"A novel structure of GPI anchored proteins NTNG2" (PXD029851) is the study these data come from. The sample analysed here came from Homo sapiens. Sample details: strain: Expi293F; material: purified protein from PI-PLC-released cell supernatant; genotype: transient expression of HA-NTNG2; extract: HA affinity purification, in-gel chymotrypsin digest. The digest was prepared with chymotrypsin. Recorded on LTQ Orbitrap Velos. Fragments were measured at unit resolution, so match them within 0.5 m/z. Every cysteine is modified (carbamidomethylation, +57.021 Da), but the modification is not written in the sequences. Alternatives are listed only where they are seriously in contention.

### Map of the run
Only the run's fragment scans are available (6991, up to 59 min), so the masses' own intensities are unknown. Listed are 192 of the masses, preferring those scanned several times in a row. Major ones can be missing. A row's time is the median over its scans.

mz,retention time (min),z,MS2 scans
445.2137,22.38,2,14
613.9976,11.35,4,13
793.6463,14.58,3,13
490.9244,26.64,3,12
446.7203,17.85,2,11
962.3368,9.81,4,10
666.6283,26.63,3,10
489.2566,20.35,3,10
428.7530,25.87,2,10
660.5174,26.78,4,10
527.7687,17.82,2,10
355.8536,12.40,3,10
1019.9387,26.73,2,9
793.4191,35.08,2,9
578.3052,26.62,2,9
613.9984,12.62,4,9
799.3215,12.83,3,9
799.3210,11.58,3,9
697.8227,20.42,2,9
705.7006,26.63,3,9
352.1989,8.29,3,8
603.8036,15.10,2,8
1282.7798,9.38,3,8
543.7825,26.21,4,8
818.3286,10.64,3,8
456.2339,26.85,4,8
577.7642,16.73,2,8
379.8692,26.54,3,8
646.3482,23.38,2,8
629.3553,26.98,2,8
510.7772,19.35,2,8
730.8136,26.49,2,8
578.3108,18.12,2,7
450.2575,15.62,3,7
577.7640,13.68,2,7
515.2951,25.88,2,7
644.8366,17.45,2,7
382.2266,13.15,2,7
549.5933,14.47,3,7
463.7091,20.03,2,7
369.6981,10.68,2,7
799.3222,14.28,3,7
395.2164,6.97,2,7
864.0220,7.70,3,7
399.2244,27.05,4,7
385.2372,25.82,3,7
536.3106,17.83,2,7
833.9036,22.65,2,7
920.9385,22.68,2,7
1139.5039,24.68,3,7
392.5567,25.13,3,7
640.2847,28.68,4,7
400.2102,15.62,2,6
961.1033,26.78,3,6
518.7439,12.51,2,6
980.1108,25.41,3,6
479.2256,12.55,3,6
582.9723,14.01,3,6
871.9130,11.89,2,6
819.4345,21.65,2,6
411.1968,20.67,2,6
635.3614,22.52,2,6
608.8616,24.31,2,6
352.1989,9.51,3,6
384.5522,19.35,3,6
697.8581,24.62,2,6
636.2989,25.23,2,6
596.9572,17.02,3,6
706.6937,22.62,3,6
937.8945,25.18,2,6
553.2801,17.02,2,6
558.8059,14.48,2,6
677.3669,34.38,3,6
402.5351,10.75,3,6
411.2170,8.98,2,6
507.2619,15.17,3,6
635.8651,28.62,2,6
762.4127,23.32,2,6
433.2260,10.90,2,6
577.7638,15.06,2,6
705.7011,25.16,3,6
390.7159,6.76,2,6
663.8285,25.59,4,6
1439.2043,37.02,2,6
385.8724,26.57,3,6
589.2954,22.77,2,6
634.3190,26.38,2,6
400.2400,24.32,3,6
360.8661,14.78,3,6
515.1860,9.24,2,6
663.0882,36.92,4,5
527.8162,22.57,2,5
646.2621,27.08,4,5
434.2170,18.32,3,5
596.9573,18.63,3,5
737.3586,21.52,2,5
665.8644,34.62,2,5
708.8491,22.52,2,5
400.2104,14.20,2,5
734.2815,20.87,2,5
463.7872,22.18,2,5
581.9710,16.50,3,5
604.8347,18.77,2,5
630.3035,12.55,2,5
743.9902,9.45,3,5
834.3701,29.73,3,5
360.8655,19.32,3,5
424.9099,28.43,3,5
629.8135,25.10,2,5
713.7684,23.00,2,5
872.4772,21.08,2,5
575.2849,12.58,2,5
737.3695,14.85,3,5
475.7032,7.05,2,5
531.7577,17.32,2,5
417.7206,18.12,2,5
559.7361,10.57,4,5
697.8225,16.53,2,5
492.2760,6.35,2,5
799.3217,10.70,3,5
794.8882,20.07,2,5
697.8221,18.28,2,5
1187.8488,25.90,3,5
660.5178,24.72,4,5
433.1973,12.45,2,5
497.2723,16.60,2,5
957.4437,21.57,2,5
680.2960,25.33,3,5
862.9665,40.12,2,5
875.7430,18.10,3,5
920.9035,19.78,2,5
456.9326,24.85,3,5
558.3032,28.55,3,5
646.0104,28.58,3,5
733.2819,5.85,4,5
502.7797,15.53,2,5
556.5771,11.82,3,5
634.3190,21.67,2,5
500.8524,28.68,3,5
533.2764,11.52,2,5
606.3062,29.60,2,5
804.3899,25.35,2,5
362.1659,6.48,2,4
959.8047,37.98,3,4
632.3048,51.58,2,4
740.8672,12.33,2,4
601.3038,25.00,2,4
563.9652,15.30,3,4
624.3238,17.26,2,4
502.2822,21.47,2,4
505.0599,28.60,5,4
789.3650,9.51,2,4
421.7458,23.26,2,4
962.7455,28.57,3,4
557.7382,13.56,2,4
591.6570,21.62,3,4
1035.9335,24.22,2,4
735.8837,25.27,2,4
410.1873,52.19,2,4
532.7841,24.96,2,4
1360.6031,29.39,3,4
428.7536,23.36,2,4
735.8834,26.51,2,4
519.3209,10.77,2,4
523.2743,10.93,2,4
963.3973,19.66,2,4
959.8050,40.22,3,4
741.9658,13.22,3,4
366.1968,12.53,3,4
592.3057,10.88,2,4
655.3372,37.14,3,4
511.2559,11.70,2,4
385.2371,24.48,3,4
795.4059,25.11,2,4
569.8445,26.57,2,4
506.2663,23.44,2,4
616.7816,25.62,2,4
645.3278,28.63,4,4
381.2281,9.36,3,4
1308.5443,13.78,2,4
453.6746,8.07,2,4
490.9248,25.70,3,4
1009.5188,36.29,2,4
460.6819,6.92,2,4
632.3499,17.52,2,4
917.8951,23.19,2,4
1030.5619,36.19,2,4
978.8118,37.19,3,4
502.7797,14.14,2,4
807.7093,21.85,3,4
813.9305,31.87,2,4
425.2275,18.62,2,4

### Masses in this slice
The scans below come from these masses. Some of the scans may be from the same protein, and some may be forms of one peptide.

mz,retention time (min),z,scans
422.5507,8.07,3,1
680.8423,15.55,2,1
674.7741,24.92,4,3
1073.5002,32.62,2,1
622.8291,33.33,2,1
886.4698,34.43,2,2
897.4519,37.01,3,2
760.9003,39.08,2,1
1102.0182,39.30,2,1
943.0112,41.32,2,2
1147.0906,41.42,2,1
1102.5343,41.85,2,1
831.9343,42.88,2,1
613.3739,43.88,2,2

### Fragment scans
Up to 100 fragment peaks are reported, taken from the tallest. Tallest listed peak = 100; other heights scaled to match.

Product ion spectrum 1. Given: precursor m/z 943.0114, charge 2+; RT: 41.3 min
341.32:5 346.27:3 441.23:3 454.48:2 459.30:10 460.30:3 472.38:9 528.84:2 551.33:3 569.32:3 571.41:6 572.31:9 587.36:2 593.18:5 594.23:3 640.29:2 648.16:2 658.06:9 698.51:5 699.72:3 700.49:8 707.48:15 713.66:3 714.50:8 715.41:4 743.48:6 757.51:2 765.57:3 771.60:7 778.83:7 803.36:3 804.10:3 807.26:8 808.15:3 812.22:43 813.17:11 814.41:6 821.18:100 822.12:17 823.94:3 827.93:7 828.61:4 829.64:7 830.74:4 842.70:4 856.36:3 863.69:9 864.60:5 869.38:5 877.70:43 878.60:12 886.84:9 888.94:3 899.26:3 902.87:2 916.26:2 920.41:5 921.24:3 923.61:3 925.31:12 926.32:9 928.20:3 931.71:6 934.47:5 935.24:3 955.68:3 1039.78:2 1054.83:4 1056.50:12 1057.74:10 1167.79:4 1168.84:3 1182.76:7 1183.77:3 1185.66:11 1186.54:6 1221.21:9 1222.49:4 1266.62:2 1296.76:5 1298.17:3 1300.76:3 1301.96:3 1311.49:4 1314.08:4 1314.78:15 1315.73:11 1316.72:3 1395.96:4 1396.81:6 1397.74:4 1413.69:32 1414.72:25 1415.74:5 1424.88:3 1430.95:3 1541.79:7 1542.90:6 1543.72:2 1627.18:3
Peaks accounted for: 441.23 b4-H2O+; 454.48 y4-H2O+; 459.30 b4+; 460.30 b4+ isotope; 472.38 y4+; 571.41 y5+; 572.31 b5+; 707.48 b12++; 812.22 b14-H2O++; 821.18 b14++; 828.61 b7+; 829.64 y7+; 830.74 y7+ isotope; 877.70 b15++ or y15-H2O++; 886.84 y15++; 925.31 b8-H2O+; 926.32 b8-H2O+ isotope; 1056.50 b9+; 1185.66 b10+ or y10+; 1314.78 b11+; 1315.73 b11+ isotope; 1396.81 b12-NH3+; 1397.74 b12-NH3+ isotope; 1413.69 b12+; 1414.72 b12+ isotope; 1541.79 b13+; 1542.90 b13+ isotope
Possible identities:
#1 (ac)-ASEELQKDLEEVKVLL - 0.99
From: Calcyclin-binding protein (CACYBP, Q9HB71)

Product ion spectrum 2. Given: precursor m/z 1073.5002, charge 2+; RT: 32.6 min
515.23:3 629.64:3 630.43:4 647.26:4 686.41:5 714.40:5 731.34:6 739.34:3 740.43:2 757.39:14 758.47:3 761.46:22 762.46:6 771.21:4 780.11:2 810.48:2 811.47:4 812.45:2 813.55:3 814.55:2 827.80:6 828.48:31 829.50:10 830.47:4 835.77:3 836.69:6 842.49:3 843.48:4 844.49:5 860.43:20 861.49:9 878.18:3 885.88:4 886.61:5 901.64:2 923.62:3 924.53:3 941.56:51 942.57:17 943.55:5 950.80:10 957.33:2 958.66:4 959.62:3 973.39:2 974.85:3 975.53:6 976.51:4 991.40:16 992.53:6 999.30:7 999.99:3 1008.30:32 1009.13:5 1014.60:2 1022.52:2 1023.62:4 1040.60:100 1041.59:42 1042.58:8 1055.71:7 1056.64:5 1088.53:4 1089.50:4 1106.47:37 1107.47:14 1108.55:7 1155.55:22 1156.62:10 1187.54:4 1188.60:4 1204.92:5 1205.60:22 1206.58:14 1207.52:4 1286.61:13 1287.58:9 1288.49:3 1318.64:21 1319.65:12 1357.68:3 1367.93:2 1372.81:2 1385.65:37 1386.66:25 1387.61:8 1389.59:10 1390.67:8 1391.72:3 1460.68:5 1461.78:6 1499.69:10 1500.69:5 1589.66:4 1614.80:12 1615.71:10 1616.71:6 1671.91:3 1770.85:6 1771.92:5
Peaks accounted for: 647.26 y6+; 686.41 b6+; 739.34 b7-H2O+; 757.39 b7+; 758.47 b7+ isotope; 761.46 y7+; 762.46 y7+ isotope; 810.48 b8-H2O+; 811.47 b8-NH3+; 812.45 b8-NH3+ isotope; 828.48 b8+; 829.50 b8+ isotope; 842.49 y8-H2O+; 843.48 y8-NH3+; 860.43 y8+; 861.49 y8+ isotope; 924.53 b9-NH3+; 941.56 b9+; 942.57 b9+ isotope; 973.39 y9-H2O+; 991.40 y9+; 992.53 y9+ isotope; 1008.30 b19++; 1022.52 b10-H2O+; 1023.62 b10-NH3+; 1040.60 b10+; 1041.59 b10+ isotope; 1088.53 y10-H2O+; 1106.47 y10+; 1107.47 y10+ isotope; 1155.55 b11+; 1156.62 b11+ isotope; 1187.54 y11-H2O+; 1205.60 y11+; 1206.58 y11+ isotope; 1286.61 b12+; 1287.58 b12+ isotope; 1318.64 y12+; 1319.65 y12+ isotope; 1357.68 a13+; 1385.65 b13+; 1386.66 b13+ isotope; 1389.59 y13+; 1390.67 y13+ isotope; 1460.68 y14+; 1499.69 b14+; 1500.69 b14+ isotope; 1614.80 b15+; 1615.71 b15+ isotope; 1671.91 b16+; 1770.85 b17+; 1771.92 b17+ isotope
Possible identities:
#1 GKDQQEAALVDMVNDGVEDL - 0.99
From: Glutathione S-transferase P (GSTP1, P09211)

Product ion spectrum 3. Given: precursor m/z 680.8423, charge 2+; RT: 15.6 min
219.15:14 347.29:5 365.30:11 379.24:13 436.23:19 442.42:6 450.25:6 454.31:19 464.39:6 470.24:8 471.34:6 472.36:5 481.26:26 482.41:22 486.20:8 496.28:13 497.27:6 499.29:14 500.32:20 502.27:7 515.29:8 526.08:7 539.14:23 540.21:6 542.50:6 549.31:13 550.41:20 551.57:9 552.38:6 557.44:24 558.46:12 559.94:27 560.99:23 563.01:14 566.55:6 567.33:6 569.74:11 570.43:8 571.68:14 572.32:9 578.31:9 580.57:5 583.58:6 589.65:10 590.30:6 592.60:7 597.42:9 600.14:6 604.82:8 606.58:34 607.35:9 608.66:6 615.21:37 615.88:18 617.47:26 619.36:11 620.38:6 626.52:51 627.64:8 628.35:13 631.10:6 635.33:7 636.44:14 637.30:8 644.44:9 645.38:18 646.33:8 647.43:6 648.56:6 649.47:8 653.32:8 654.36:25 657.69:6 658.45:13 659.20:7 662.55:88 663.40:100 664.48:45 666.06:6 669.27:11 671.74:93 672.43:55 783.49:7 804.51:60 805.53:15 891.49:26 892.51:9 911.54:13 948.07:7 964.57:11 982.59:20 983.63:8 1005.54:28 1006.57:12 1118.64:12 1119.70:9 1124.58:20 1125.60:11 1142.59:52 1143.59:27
Peaks accounted for: 219.15 y2+; 379.24 y3+; 442.42 a4+; 450.25 y4+; 470.24 b4+; 557.44 b5+; 558.46 b5+ isotope; 559.94 y10++; 578.31 y5+; 636.44 b6-H2O+; 654.36 b6+; 671.74 precursor-H2O++; 783.49 b7+; 804.51 y7+; 805.53 y7+ isotope; 891.49 y8+; 892.51 y8+ isotope; 911.54 b8+; 964.57 b9-H2O+; 982.59 b9+; 983.63 b9+ isotope; 1005.54 y9+; 1006.57 y9+ isotope; 1118.64 y10+; 1119.70 y10+ isotope; 1124.58 b10-H2O+; 1142.59 b10+; 1143.59 b10+ isotope
Possible identities:
#1 EILNSPEKACSL - 0.99
From: 14-3-3 protein zeta/delta (YWHAZ, P63104) (or a close relative)

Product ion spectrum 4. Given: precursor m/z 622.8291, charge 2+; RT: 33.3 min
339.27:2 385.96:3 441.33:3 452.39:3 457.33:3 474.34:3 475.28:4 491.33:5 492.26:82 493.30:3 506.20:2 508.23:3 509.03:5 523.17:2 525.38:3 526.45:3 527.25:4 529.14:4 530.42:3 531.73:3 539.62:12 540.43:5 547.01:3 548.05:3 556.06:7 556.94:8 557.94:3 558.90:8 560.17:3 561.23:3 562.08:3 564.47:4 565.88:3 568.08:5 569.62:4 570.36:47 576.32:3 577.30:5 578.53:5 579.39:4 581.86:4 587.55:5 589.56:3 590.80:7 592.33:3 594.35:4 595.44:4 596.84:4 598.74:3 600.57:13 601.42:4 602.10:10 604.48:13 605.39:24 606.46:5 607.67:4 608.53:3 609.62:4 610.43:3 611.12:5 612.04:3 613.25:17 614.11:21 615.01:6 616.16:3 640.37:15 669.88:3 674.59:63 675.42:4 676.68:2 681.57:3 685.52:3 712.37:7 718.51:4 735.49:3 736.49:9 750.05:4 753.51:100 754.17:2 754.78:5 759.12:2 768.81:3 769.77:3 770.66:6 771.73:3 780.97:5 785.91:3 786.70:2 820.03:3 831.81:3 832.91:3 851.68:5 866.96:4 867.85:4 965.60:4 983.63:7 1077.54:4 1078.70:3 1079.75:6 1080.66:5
Peaks accounted for: 475.28 y4-NH3+; 492.26 y4+; 493.30 y4+ isotope; 527.25 b5+; 605.39 y5+; 606.46 y5+ isotope; 614.11 precursor-H2O++; 640.37 b6+; 718.51 y6+; 735.49 b7-H2O+; 736.49 b7-NH3+; 753.51 b7+; 965.60 b9+
Possible identities:
#1 LLDGQLLPDNF - 0.99
From: S-formylglutathione hydrolase (ESD, P10768)

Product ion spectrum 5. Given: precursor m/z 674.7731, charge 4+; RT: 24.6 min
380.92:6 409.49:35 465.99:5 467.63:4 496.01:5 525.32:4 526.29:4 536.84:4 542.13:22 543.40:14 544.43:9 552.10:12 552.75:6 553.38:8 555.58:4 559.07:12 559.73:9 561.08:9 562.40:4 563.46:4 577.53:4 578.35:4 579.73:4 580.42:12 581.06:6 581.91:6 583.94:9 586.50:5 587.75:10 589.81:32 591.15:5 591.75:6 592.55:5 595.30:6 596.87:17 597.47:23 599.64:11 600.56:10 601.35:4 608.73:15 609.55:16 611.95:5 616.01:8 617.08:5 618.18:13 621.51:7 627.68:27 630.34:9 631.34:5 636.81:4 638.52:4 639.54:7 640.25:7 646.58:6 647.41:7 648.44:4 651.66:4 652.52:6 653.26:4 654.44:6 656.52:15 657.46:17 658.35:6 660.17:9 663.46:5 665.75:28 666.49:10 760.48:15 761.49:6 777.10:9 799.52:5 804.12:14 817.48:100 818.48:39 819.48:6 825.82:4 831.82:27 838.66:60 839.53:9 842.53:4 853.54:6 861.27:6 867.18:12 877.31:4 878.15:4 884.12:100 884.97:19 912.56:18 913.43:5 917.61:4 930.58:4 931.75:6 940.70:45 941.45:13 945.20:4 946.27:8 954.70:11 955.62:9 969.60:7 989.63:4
Peaks accounted for: no ion series assigned
Possible identities: unidentified

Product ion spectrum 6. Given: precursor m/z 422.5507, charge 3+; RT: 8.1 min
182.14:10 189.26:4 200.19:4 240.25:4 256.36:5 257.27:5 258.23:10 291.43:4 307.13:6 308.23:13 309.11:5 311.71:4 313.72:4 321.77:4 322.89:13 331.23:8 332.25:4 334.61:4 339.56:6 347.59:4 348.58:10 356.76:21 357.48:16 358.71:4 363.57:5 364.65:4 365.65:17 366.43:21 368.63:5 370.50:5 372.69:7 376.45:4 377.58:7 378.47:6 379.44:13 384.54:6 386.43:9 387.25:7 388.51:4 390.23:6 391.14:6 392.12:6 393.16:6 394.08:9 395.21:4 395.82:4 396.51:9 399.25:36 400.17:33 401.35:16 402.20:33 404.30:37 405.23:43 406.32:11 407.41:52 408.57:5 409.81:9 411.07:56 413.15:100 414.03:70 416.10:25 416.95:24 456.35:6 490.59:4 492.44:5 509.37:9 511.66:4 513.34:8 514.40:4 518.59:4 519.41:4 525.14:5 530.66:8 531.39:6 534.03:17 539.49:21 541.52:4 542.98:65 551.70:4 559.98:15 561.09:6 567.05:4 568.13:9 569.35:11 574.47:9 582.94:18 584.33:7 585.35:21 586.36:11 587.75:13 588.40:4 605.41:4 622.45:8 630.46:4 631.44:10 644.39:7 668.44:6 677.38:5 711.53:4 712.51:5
Peaks accounted for: no ion series assigned
Possible identities: no peptide assigned

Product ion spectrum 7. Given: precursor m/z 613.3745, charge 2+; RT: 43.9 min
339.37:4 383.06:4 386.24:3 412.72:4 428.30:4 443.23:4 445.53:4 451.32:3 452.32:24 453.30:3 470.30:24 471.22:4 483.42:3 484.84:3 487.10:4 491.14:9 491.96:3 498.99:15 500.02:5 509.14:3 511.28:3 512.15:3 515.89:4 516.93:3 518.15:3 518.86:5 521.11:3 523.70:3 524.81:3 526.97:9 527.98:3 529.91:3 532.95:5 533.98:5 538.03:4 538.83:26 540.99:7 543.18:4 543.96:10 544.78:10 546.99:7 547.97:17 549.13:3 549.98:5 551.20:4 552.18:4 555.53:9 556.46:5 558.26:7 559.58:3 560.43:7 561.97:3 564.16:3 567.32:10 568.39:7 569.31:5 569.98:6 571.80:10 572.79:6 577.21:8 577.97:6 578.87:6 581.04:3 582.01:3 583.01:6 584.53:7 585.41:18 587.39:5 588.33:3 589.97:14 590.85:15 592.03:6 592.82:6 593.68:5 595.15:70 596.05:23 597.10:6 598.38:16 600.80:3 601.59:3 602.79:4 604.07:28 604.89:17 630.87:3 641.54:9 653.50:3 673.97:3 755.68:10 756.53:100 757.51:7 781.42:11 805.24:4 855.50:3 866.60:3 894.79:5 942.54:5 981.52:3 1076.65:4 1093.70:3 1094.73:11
Peaks accounted for: 445.53 y4+; 452.32 b5-H2O+; 453.30 b5-H2O+ isotope; 470.30 b5+; 471.22 b5+ isotope; 567.32 b6-H2O+; 585.41 b6+; 641.54 y6+; 756.53 y7+; 757.51 y7+ isotope; 781.42 b8+; 855.50 y8+; 942.54 y9+; 1094.73 b11+
Possible identities:
#1 GILSVDPVLSIL - 0.99
From: Mini-chromosome maintenance complex-binding protein (MCMBP, Q9BTE3)

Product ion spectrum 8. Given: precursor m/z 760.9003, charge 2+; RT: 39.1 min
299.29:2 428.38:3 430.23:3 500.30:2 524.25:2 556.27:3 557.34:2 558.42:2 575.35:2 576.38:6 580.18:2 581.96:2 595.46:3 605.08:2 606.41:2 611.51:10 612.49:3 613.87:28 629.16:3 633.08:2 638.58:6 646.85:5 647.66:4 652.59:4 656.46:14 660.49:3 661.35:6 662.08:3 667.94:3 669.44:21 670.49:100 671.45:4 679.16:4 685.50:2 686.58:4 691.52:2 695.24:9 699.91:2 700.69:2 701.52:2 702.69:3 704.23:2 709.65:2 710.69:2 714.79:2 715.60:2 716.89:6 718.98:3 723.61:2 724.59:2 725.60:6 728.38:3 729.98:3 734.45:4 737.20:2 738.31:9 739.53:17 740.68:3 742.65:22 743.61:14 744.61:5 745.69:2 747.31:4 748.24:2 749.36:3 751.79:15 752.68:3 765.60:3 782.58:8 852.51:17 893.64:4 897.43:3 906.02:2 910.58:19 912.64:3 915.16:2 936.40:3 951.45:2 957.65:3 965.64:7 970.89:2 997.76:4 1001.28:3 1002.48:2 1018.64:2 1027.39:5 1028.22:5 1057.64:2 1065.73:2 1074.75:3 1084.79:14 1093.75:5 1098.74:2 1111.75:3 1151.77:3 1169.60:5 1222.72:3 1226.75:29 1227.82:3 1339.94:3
Peaks accounted for: 299.29 b3+; 428.38 b4+; 611.51 y6+; 612.49 y6+ isotope; 669.44 b6+; 739.53 y7+; 740.68 y7+ isotope; 751.79 precursor-H2O++; 765.60 b7-NH3+; 782.58 b7+; 852.51 y8+; 893.64 b8-NH3+; 910.58 b8+; 965.64 y9+; 997.76 b9+; 1093.75 y10+; 1098.74 b10+; 1151.77 b11-H2O+; 1222.72 y11+; 1226.75 b12+; 1227.82 b12+ isotope; 1339.94 b13+
Possible identities:
#1 NALEQILQSTAGIY - 0.99
From: Maleylacetoacetate isomerase (GSTZ1, O43708)

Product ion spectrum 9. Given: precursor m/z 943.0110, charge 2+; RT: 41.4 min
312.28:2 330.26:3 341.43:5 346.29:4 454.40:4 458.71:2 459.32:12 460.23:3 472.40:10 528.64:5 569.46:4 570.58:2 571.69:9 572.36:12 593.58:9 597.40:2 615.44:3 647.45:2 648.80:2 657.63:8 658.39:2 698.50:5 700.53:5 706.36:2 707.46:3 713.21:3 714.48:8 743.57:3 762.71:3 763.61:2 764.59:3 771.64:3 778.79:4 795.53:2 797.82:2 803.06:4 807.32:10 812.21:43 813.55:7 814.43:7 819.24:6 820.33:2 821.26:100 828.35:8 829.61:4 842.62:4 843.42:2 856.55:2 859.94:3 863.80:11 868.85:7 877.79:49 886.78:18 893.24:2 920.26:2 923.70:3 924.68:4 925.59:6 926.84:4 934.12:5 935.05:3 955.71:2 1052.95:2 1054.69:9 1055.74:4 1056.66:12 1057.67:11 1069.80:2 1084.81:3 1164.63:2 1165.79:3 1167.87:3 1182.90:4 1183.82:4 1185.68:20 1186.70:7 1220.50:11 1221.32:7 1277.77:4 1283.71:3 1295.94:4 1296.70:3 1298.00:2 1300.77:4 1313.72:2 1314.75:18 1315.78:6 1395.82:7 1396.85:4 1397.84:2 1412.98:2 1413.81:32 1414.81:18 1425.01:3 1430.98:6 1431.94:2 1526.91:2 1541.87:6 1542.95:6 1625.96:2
Same precursor as scan 1 and at about the same time. Shared peaks include scan 1's b11+, b12+, b13+, b14++, y4+, y5+, y7+ and y15++.
Peaks accounted for: 312.28 b3-H2O+; 330.26 b3+; 454.40 y4-H2O+; 459.32 b4+; 460.23 b4+ isotope; 472.40 y4+; 571.69 y5+; 572.36 b5+; 593.58 y10++ or b10++; 657.63 y11++; 700.53 y6+; 812.21 b14-H2O++; 821.26 b14++; 829.61 y7+; 877.79 b15++ or y15-H2O++; 886.78 y15++; 924.68 y8-H2O+; 934.12 precursor-H2O++; 1056.66 b9+; 1167.87 y10-H2O+; 1185.68 b10+; 1186.70 b10+ isotope; 1295.94 y11-H2O+; 1314.75 b11+; 1315.78 b11+ isotope; 1395.82 b12-H2O+; 1413.81 b12+; 1414.81 b12+ isotope; 1541.87 b13+; 1542.95 b13+ isotope
Possible identities:
#1 (ac)-ASEELQKDLEEVKVLL - 0.99
From: Calcyclin-binding protein (CACYBP, Q9HB71)

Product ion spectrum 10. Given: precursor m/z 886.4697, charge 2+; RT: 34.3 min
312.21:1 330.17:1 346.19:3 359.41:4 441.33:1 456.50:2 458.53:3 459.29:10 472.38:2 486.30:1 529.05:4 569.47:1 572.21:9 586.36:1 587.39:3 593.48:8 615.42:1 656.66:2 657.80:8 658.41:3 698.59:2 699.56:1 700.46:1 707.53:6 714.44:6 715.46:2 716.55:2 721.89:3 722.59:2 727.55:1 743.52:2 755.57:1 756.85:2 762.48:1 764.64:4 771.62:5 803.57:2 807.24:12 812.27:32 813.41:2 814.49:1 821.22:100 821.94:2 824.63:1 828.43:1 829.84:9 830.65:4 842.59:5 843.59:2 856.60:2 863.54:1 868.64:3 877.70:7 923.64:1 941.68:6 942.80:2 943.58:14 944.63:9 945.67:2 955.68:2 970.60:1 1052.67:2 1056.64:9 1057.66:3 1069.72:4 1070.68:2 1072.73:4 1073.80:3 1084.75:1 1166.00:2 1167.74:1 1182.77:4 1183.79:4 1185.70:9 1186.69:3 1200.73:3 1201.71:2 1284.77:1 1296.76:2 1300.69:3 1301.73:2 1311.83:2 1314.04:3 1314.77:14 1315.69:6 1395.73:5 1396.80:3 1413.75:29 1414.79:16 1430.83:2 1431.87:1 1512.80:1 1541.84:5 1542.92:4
Relative to scan 9, the neutral mass is about 113.08 Da lighter. Shared peaks include scan 9's b4+, b5+, b9+, b10+, b11+, b12+ and b13+. Moved by the same mass: scan 9's y4+ to 359.41 (y3+ here), y5+ to 458.53 (y4+ here), y6+ to 587.39 (y5+ here).
Peaks accounted for: 359.41 y3+; 458.53 y4+; 459.29 b4+; 572.21 b5+; 587.39 y5+; 812.27 b14-H2O++; 821.22 b14++ or y14-H2O++; 829.84 y14++ or y7+; 877.70 precursor-H2O++; 943.58 b8+; 944.63 y8+; 945.67 y8+ isotope; 1056.64 b9+; 1057.66 b9+ isotope; 1072.73 y9+; 1073.80 y9+ isotope; 1182.77 y10-H2O+; 1183.79 y10-NH3+; 1185.70 b10+; 1186.69 b10+ isotope; 1200.73 y10+; 1201.71 y10+ isotope; 1314.77 b11+; 1315.69 b11+ isotope; 1395.73 b12-H2O+; 1413.75 b12+; 1414.79 b12+ isotope; 1541.84 b13+; 1542.92 b13+ isotope
Possible identities:
#1 (ac)-ASEELQKDLEEVKVL - 0.99
From: Calcyclin-binding protein (CACYBP, Q9HB71)

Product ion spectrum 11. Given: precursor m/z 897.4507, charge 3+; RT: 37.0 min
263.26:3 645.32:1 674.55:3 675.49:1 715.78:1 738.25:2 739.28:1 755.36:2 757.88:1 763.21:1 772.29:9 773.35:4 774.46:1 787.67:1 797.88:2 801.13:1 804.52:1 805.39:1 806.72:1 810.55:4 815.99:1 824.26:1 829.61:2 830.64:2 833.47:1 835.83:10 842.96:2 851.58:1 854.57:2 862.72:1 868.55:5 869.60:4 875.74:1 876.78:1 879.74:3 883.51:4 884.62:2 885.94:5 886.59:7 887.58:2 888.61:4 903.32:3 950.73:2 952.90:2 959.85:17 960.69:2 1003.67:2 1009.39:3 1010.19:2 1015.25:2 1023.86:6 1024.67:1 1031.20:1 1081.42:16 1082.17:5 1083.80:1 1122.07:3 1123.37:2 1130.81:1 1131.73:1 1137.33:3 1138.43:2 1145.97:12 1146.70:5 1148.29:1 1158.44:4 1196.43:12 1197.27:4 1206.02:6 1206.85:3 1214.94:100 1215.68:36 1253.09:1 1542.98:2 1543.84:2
Peaks accounted for: 263.26 y2+; 674.55 y6+; 675.49 y6+ isotope; 755.36 b7-H2O+; 772.29 b14-NH3++ or b21+++; 797.88 y21+++; 835.83 y22+++ or b15-H2O++; 868.55 b8-H2O+; 886.59 b8+; 887.58 b8+ isotope; 888.61 y8+; 903.32 y16++; 959.85 y17++; 1003.67 y9+; 1009.39 b18++; 1023.86 y18++; 1081.42 y19++; 1145.97 y20++; 1158.44 b21++; 1196.43 y21++; 1214.94 b22++
Possible identities:
#1 ADLTEDQLPSCESLKDTIARALPF - 0.99
From: Phosphoglycerate mutase 1 (PGAM1, P18669)

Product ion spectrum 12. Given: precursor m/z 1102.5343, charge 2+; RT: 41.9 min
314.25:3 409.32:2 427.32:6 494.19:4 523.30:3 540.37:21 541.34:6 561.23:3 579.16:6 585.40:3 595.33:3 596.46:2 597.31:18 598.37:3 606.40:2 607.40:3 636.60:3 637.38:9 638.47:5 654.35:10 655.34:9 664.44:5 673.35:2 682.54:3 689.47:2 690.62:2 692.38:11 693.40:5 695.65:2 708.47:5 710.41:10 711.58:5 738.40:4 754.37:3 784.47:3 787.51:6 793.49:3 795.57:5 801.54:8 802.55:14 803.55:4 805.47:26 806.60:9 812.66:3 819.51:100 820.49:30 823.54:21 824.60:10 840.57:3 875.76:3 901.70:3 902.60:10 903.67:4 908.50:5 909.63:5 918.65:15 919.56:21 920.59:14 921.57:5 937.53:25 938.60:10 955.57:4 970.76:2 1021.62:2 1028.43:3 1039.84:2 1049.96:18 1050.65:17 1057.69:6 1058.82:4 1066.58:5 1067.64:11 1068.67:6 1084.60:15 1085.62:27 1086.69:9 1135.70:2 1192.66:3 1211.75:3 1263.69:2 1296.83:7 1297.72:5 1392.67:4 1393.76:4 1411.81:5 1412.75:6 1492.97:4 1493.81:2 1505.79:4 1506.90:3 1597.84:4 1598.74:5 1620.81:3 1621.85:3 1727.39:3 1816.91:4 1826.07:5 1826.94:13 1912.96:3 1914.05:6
Peaks accounted for: 607.40 y5+; 784.47 a9+; 793.49 y7+; 908.50 y8+; 1021.62 y9+; 1263.69 y11+; 1296.83 b13+; 1297.72 b13+ isotope; 1392.67 y12+; 1393.76 b14-H2O+; 1411.81 b14+; 1505.79 y13+; 1506.90 y13+ isotope; 1597.84 b16+; 1826.07 b18+; 1912.96 b19+
Possible identities:
#1 GAAGETIVIEELLDGEEVSCL - 0.90
From: Trifunctional purine biosynthetic protein adenosine-3 (GART, P22102)

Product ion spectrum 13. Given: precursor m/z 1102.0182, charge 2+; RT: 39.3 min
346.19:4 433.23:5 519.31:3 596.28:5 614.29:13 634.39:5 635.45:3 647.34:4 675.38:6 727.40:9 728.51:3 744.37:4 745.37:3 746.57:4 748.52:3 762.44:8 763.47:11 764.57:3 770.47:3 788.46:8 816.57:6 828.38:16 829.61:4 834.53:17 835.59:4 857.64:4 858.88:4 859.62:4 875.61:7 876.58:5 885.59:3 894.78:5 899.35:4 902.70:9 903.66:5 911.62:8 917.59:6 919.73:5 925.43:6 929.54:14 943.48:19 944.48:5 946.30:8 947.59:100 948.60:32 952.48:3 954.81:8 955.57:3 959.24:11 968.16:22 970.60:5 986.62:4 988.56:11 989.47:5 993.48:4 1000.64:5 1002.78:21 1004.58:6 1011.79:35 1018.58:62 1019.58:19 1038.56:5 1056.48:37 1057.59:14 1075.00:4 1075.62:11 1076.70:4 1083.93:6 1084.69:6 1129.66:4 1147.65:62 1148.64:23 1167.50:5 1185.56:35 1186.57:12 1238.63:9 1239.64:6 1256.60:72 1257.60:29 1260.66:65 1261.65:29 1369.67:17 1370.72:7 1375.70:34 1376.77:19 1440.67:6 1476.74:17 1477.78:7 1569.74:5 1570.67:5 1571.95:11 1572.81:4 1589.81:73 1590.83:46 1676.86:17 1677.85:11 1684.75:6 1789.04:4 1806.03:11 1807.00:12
Peaks accounted for: 519.31 b5+; 596.28 y5-H2O+; 614.29 y5+; 634.39 b6+; 727.40 y6+; 728.51 y6+ isotope; 763.47 b7+; 764.57 b7+ isotope; 828.38 y7+; 834.53 b8+; 835.59 b8+ isotope; 925.43 y8-H2O+; 929.54 b9-H2O+; 943.48 y8+; 944.48 y8+ isotope; 947.59 b9+; 948.60 b9+ isotope; 968.16 b18++; 1000.64 b10-H2O+; 1011.79 b19++; 1018.58 b10+; 1019.58 b10+ isotope; 1038.56 y9-H2O+; 1056.48 y9+; 1057.59 y9+ isotope; 1129.66 b11-H2O+; 1147.65 b11+; 1148.64 b11+ isotope; 1167.50 y10-H2O+; 1185.56 y10+; 1186.57 y10+ isotope; 1238.63 y11-H2O+; 1239.64 y11-H2O+ isotope; 1256.60 y11+; 1257.60 y11+ isotope; 1260.66 b12+; 1261.65 b12+ isotope; 1369.67 y12+; 1370.72 y12+ isotope; 1375.70 b13+; 1376.77 b13+ isotope; 1440.67 y13+; 1476.74 b14+; 1477.78 b14+ isotope; 1569.74 y14+; 1570.67 y14+ isotope; 1571.95 b15-H2O+; 1589.81 b15+; 1590.83 b15+ isotope; 1676.86 b16+; 1677.85 b16+ isotope; 1684.75 y15+; 1806.03 b17+; 1807.00 b17+ isotope
Possible identities:
#1 AKTAFDEAIAELDTLSEESY - 0.99
From: 14-3-3 protein zeta/delta (YWHAZ, P63104)

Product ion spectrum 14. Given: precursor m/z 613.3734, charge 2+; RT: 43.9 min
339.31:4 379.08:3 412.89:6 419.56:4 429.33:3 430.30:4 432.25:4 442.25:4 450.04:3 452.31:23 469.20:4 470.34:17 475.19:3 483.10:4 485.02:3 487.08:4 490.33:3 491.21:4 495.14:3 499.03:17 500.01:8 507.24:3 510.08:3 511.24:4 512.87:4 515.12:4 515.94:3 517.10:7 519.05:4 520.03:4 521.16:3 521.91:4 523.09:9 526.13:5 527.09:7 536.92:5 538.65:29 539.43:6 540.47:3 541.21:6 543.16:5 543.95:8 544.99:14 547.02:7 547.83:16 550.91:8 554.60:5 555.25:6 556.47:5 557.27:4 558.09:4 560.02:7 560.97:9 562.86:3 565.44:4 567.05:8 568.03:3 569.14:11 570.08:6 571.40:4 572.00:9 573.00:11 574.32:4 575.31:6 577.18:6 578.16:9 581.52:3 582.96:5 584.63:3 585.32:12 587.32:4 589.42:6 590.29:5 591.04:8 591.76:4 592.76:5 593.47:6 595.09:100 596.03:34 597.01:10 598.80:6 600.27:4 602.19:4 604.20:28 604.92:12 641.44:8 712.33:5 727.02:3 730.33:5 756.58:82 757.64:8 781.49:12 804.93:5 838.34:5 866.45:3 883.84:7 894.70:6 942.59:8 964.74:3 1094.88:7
Same precursor as scan 7 and at about the same time. The peaks in common include scan 7's b5+, b6+, b8+, y6+, y7+ and y9+.
Peaks accounted for: 452.31 b5-H2O+; 470.34 b5+; 585.32 b6+; 641.44 y6+; 756.58 y7+; 757.64 y7+ isotope; 781.49 b8+; 942.59 y9+
Possible identities:
#1 GILSVDPVLSIL - 0.99
From: Mini-chromosome maintenance complex-binding protein (MCMBP, Q9BTE3)

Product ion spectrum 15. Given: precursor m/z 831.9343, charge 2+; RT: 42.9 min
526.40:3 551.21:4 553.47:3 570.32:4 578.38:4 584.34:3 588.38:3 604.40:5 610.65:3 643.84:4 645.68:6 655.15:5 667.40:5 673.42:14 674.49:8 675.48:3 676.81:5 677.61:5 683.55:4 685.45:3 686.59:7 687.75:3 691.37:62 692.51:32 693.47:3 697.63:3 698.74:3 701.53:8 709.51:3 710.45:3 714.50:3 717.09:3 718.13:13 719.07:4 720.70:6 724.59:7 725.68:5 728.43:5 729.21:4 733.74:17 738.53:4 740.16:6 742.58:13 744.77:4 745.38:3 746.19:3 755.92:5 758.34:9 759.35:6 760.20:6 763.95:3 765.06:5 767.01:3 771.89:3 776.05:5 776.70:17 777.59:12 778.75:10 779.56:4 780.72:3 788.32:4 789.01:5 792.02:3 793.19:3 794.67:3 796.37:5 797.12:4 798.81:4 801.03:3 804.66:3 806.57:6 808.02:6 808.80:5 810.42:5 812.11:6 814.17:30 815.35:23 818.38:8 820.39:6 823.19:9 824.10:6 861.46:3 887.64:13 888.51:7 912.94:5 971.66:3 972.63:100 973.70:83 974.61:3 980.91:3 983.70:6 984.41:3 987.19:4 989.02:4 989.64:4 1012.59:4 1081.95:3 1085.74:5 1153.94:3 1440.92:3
Peaks accounted for: 673.42 b6-H2O+; 674.49 b6-H2O+ isotope; 691.37 b6+; 692.51 b6+ isotope; 776.70 y7+; 823.19 precursor-H2O++; 887.64 b8+; 888.51 b8+ isotope; 972.63 y9+; 1440.92 b13+
Possible identities:
#1 ATEEFLPVTPILEGF - 0.99
From: 26S proteasome non-ATPase regulatory subunit 2 (PSMD2, Q13200)

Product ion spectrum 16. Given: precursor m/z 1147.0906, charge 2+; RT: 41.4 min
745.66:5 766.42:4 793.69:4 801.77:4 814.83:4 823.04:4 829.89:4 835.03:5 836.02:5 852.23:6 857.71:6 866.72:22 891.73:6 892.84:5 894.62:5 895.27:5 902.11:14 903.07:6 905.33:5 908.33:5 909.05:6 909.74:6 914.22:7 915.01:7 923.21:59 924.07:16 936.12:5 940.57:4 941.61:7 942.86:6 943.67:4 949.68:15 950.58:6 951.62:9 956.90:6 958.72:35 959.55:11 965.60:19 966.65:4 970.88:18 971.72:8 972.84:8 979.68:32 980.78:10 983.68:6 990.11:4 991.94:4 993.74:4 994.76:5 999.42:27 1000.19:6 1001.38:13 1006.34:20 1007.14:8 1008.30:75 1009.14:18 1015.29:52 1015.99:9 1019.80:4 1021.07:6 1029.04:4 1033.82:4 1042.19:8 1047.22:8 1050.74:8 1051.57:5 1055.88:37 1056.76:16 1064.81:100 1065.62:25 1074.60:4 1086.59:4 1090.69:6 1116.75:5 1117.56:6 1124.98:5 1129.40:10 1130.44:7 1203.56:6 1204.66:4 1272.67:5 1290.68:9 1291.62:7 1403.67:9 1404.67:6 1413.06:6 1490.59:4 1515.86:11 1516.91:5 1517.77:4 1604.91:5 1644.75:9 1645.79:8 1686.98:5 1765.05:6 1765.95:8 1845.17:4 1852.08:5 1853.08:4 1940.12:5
Peaks accounted for: 866.72 b15++; 923.21 b16++; 940.57 b9-NH3+; 979.68 b17++; 1015.29 b18++; 1064.81 b19++; 1086.59 b10+; 1515.86 b13+; 1516.91 b13+ isotope; 1644.75 b14+; 1645.79 b14+ isotope; 1940.12 b17-H2O+
Possible identities:
#1 (ac)-AKISSPTETERCIESLIAVF - 0.99
From: Protein S100-A11 (S100A11, P31949)

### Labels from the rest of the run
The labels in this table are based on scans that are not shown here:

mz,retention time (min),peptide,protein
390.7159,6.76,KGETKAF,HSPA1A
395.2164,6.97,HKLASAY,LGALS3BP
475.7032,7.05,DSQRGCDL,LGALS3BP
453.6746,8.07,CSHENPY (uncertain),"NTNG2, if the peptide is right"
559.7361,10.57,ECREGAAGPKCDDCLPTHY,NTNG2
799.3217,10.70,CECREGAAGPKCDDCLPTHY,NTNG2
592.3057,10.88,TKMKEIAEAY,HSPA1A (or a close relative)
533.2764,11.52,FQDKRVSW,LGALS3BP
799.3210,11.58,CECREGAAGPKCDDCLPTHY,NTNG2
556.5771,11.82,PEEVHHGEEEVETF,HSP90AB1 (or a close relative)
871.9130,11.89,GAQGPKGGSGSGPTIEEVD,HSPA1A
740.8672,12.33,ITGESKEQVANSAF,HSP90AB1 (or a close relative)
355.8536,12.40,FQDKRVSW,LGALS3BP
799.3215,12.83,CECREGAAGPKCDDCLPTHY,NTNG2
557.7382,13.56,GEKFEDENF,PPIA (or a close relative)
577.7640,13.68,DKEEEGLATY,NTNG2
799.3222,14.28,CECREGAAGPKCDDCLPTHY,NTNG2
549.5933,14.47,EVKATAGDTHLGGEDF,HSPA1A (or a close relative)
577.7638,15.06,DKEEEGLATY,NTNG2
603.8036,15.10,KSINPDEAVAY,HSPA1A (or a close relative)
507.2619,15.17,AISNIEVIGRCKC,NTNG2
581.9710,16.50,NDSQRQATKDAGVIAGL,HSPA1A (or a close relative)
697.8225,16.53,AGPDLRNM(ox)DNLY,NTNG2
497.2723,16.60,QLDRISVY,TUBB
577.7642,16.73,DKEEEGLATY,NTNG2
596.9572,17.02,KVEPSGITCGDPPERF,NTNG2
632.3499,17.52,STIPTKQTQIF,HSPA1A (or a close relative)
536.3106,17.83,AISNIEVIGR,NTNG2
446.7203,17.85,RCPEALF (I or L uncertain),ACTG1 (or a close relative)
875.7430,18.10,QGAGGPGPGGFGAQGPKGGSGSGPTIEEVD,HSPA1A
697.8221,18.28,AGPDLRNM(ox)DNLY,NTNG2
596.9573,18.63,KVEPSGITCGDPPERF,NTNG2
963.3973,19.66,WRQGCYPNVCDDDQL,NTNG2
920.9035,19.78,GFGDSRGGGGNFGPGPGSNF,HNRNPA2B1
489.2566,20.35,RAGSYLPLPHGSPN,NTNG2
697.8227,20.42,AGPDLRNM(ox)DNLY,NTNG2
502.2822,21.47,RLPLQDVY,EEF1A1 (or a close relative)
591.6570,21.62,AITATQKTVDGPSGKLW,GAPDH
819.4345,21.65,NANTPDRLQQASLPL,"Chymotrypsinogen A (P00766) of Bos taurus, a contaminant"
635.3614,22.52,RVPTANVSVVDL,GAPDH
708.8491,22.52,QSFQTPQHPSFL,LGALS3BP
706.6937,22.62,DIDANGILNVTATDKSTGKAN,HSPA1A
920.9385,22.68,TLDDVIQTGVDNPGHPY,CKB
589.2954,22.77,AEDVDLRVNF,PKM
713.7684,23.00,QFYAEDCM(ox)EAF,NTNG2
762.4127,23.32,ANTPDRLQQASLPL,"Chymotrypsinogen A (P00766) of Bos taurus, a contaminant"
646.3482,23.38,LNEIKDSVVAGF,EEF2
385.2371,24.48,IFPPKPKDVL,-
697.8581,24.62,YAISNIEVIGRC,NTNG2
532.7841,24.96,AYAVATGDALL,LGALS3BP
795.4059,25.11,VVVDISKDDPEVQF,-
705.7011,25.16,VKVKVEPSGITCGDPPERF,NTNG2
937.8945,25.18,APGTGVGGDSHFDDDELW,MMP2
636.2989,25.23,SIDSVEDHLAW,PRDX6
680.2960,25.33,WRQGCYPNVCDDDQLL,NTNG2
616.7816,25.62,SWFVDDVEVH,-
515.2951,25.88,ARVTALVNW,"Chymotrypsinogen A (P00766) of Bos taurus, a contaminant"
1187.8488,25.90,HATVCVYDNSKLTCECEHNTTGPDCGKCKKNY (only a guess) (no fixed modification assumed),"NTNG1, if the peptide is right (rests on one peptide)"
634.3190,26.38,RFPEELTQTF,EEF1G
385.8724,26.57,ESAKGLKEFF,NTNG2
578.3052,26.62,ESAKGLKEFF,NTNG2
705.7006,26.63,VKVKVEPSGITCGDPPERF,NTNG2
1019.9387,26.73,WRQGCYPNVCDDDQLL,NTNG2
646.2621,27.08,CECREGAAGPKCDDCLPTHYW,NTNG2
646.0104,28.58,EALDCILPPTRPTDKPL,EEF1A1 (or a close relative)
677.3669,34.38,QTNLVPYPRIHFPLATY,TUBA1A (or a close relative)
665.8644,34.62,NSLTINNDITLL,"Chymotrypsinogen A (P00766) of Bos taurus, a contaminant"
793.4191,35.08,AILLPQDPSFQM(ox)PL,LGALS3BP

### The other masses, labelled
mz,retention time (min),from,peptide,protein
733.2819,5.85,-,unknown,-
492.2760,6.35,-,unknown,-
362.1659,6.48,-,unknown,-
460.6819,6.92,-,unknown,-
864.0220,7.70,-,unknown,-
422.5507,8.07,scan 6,unknown,-
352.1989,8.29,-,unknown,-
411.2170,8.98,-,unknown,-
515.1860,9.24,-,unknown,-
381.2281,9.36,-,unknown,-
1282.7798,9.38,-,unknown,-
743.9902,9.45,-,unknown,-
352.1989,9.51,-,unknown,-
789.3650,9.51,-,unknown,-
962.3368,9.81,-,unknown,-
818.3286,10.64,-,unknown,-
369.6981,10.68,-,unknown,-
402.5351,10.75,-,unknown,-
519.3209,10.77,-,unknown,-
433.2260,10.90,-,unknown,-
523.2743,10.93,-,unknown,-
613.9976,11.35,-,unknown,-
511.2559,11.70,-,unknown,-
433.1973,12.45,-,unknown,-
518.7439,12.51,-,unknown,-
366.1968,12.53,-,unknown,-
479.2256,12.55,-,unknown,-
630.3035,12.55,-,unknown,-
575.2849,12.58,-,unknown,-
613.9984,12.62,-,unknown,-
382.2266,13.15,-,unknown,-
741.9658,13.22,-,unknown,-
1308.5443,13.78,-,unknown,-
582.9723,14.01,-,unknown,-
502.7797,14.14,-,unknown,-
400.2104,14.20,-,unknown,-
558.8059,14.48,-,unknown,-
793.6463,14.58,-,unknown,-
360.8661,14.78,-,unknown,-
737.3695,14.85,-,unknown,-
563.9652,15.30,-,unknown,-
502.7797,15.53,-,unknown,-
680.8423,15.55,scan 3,EILNSPEKACSL,YWHAZ (or a close relative)
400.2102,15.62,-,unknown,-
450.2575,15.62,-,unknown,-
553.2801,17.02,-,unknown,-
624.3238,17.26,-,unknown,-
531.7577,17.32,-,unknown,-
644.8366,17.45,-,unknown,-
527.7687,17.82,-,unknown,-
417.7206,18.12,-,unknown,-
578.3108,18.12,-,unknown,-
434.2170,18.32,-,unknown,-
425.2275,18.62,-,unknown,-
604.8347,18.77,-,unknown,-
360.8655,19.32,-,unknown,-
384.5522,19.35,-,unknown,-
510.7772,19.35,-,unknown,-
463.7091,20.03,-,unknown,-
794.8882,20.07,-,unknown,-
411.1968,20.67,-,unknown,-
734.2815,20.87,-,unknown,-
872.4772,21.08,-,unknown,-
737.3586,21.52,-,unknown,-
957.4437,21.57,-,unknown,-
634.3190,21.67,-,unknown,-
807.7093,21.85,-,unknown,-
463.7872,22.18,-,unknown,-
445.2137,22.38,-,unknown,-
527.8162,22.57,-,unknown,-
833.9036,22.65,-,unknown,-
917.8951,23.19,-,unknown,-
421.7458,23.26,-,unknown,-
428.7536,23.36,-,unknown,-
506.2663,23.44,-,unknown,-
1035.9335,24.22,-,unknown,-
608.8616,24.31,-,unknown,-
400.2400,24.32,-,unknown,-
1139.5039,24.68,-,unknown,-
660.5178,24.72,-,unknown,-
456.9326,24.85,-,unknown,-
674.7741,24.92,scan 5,unknown,-
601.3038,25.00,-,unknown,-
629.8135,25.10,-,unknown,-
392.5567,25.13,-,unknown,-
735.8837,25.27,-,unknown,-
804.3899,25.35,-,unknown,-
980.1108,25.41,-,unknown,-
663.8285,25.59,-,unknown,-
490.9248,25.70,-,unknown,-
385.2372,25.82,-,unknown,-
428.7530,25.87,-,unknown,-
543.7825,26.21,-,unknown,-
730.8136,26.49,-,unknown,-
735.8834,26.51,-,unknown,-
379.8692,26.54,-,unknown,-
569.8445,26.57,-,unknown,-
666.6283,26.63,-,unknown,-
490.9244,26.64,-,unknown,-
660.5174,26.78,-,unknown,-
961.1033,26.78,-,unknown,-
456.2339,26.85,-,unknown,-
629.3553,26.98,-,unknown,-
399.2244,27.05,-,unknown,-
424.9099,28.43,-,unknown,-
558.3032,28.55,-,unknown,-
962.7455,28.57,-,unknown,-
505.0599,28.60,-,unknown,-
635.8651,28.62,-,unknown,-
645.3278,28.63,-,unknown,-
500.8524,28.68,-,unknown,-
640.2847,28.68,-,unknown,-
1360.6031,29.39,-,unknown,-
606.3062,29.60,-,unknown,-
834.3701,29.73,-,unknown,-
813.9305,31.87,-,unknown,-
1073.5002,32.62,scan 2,GKDQQEAALVDMVNDGVEDL,GSTP1
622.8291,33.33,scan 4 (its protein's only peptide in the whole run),LLDGQLLPDNF,ESD (rests on one peptide)
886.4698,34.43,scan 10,(ac)-ASEELQKDLEEVKVL,CACYBP
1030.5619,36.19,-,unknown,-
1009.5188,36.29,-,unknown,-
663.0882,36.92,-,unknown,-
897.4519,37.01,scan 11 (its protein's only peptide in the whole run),ADLTEDQLPSCESLKDTIARALPF,PGAM1 (rests on one peptide)
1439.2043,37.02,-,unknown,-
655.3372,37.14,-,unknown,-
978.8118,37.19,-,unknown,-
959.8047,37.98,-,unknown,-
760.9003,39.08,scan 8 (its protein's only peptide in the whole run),NALEQILQSTAGIY,GSTZ1 (rests on one peptide)
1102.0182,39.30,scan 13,AKTAFDEAIAELDTLSEESY,YWHAZ
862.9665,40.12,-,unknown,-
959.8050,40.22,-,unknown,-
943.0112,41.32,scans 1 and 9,(ac)-ASEELQKDLEEVKVLL,CACYBP
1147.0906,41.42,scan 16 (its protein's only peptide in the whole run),(ac)-AKISSPTETERCIESLIAVF,S100A11 (rests on one peptide)
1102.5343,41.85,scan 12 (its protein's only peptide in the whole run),GAAGETIVIEELLDGEEVSCL,GART (rests on one peptide)
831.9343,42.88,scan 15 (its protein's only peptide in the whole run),ATEEFLPVTPILEGF,PSMD2 (rests on one peptide)
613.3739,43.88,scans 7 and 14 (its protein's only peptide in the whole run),GILSVDPVLSIL,MCMBP (rests on one peptide)
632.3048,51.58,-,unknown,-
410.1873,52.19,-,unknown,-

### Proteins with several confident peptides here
- Scans 1, 9 and 10: 2 peptides of Calcyclin-binding protein (CACYBP, Q9HB71). These scans cover residues 2-17 of its 228 residues.
- Scans 3 and 13: 2 peptides of 14-3-3 protein zeta/delta (YWHAZ, P63104). These scans cover residues 180-211 of its 245 residues. 1 of the peptides could also come from a close relative.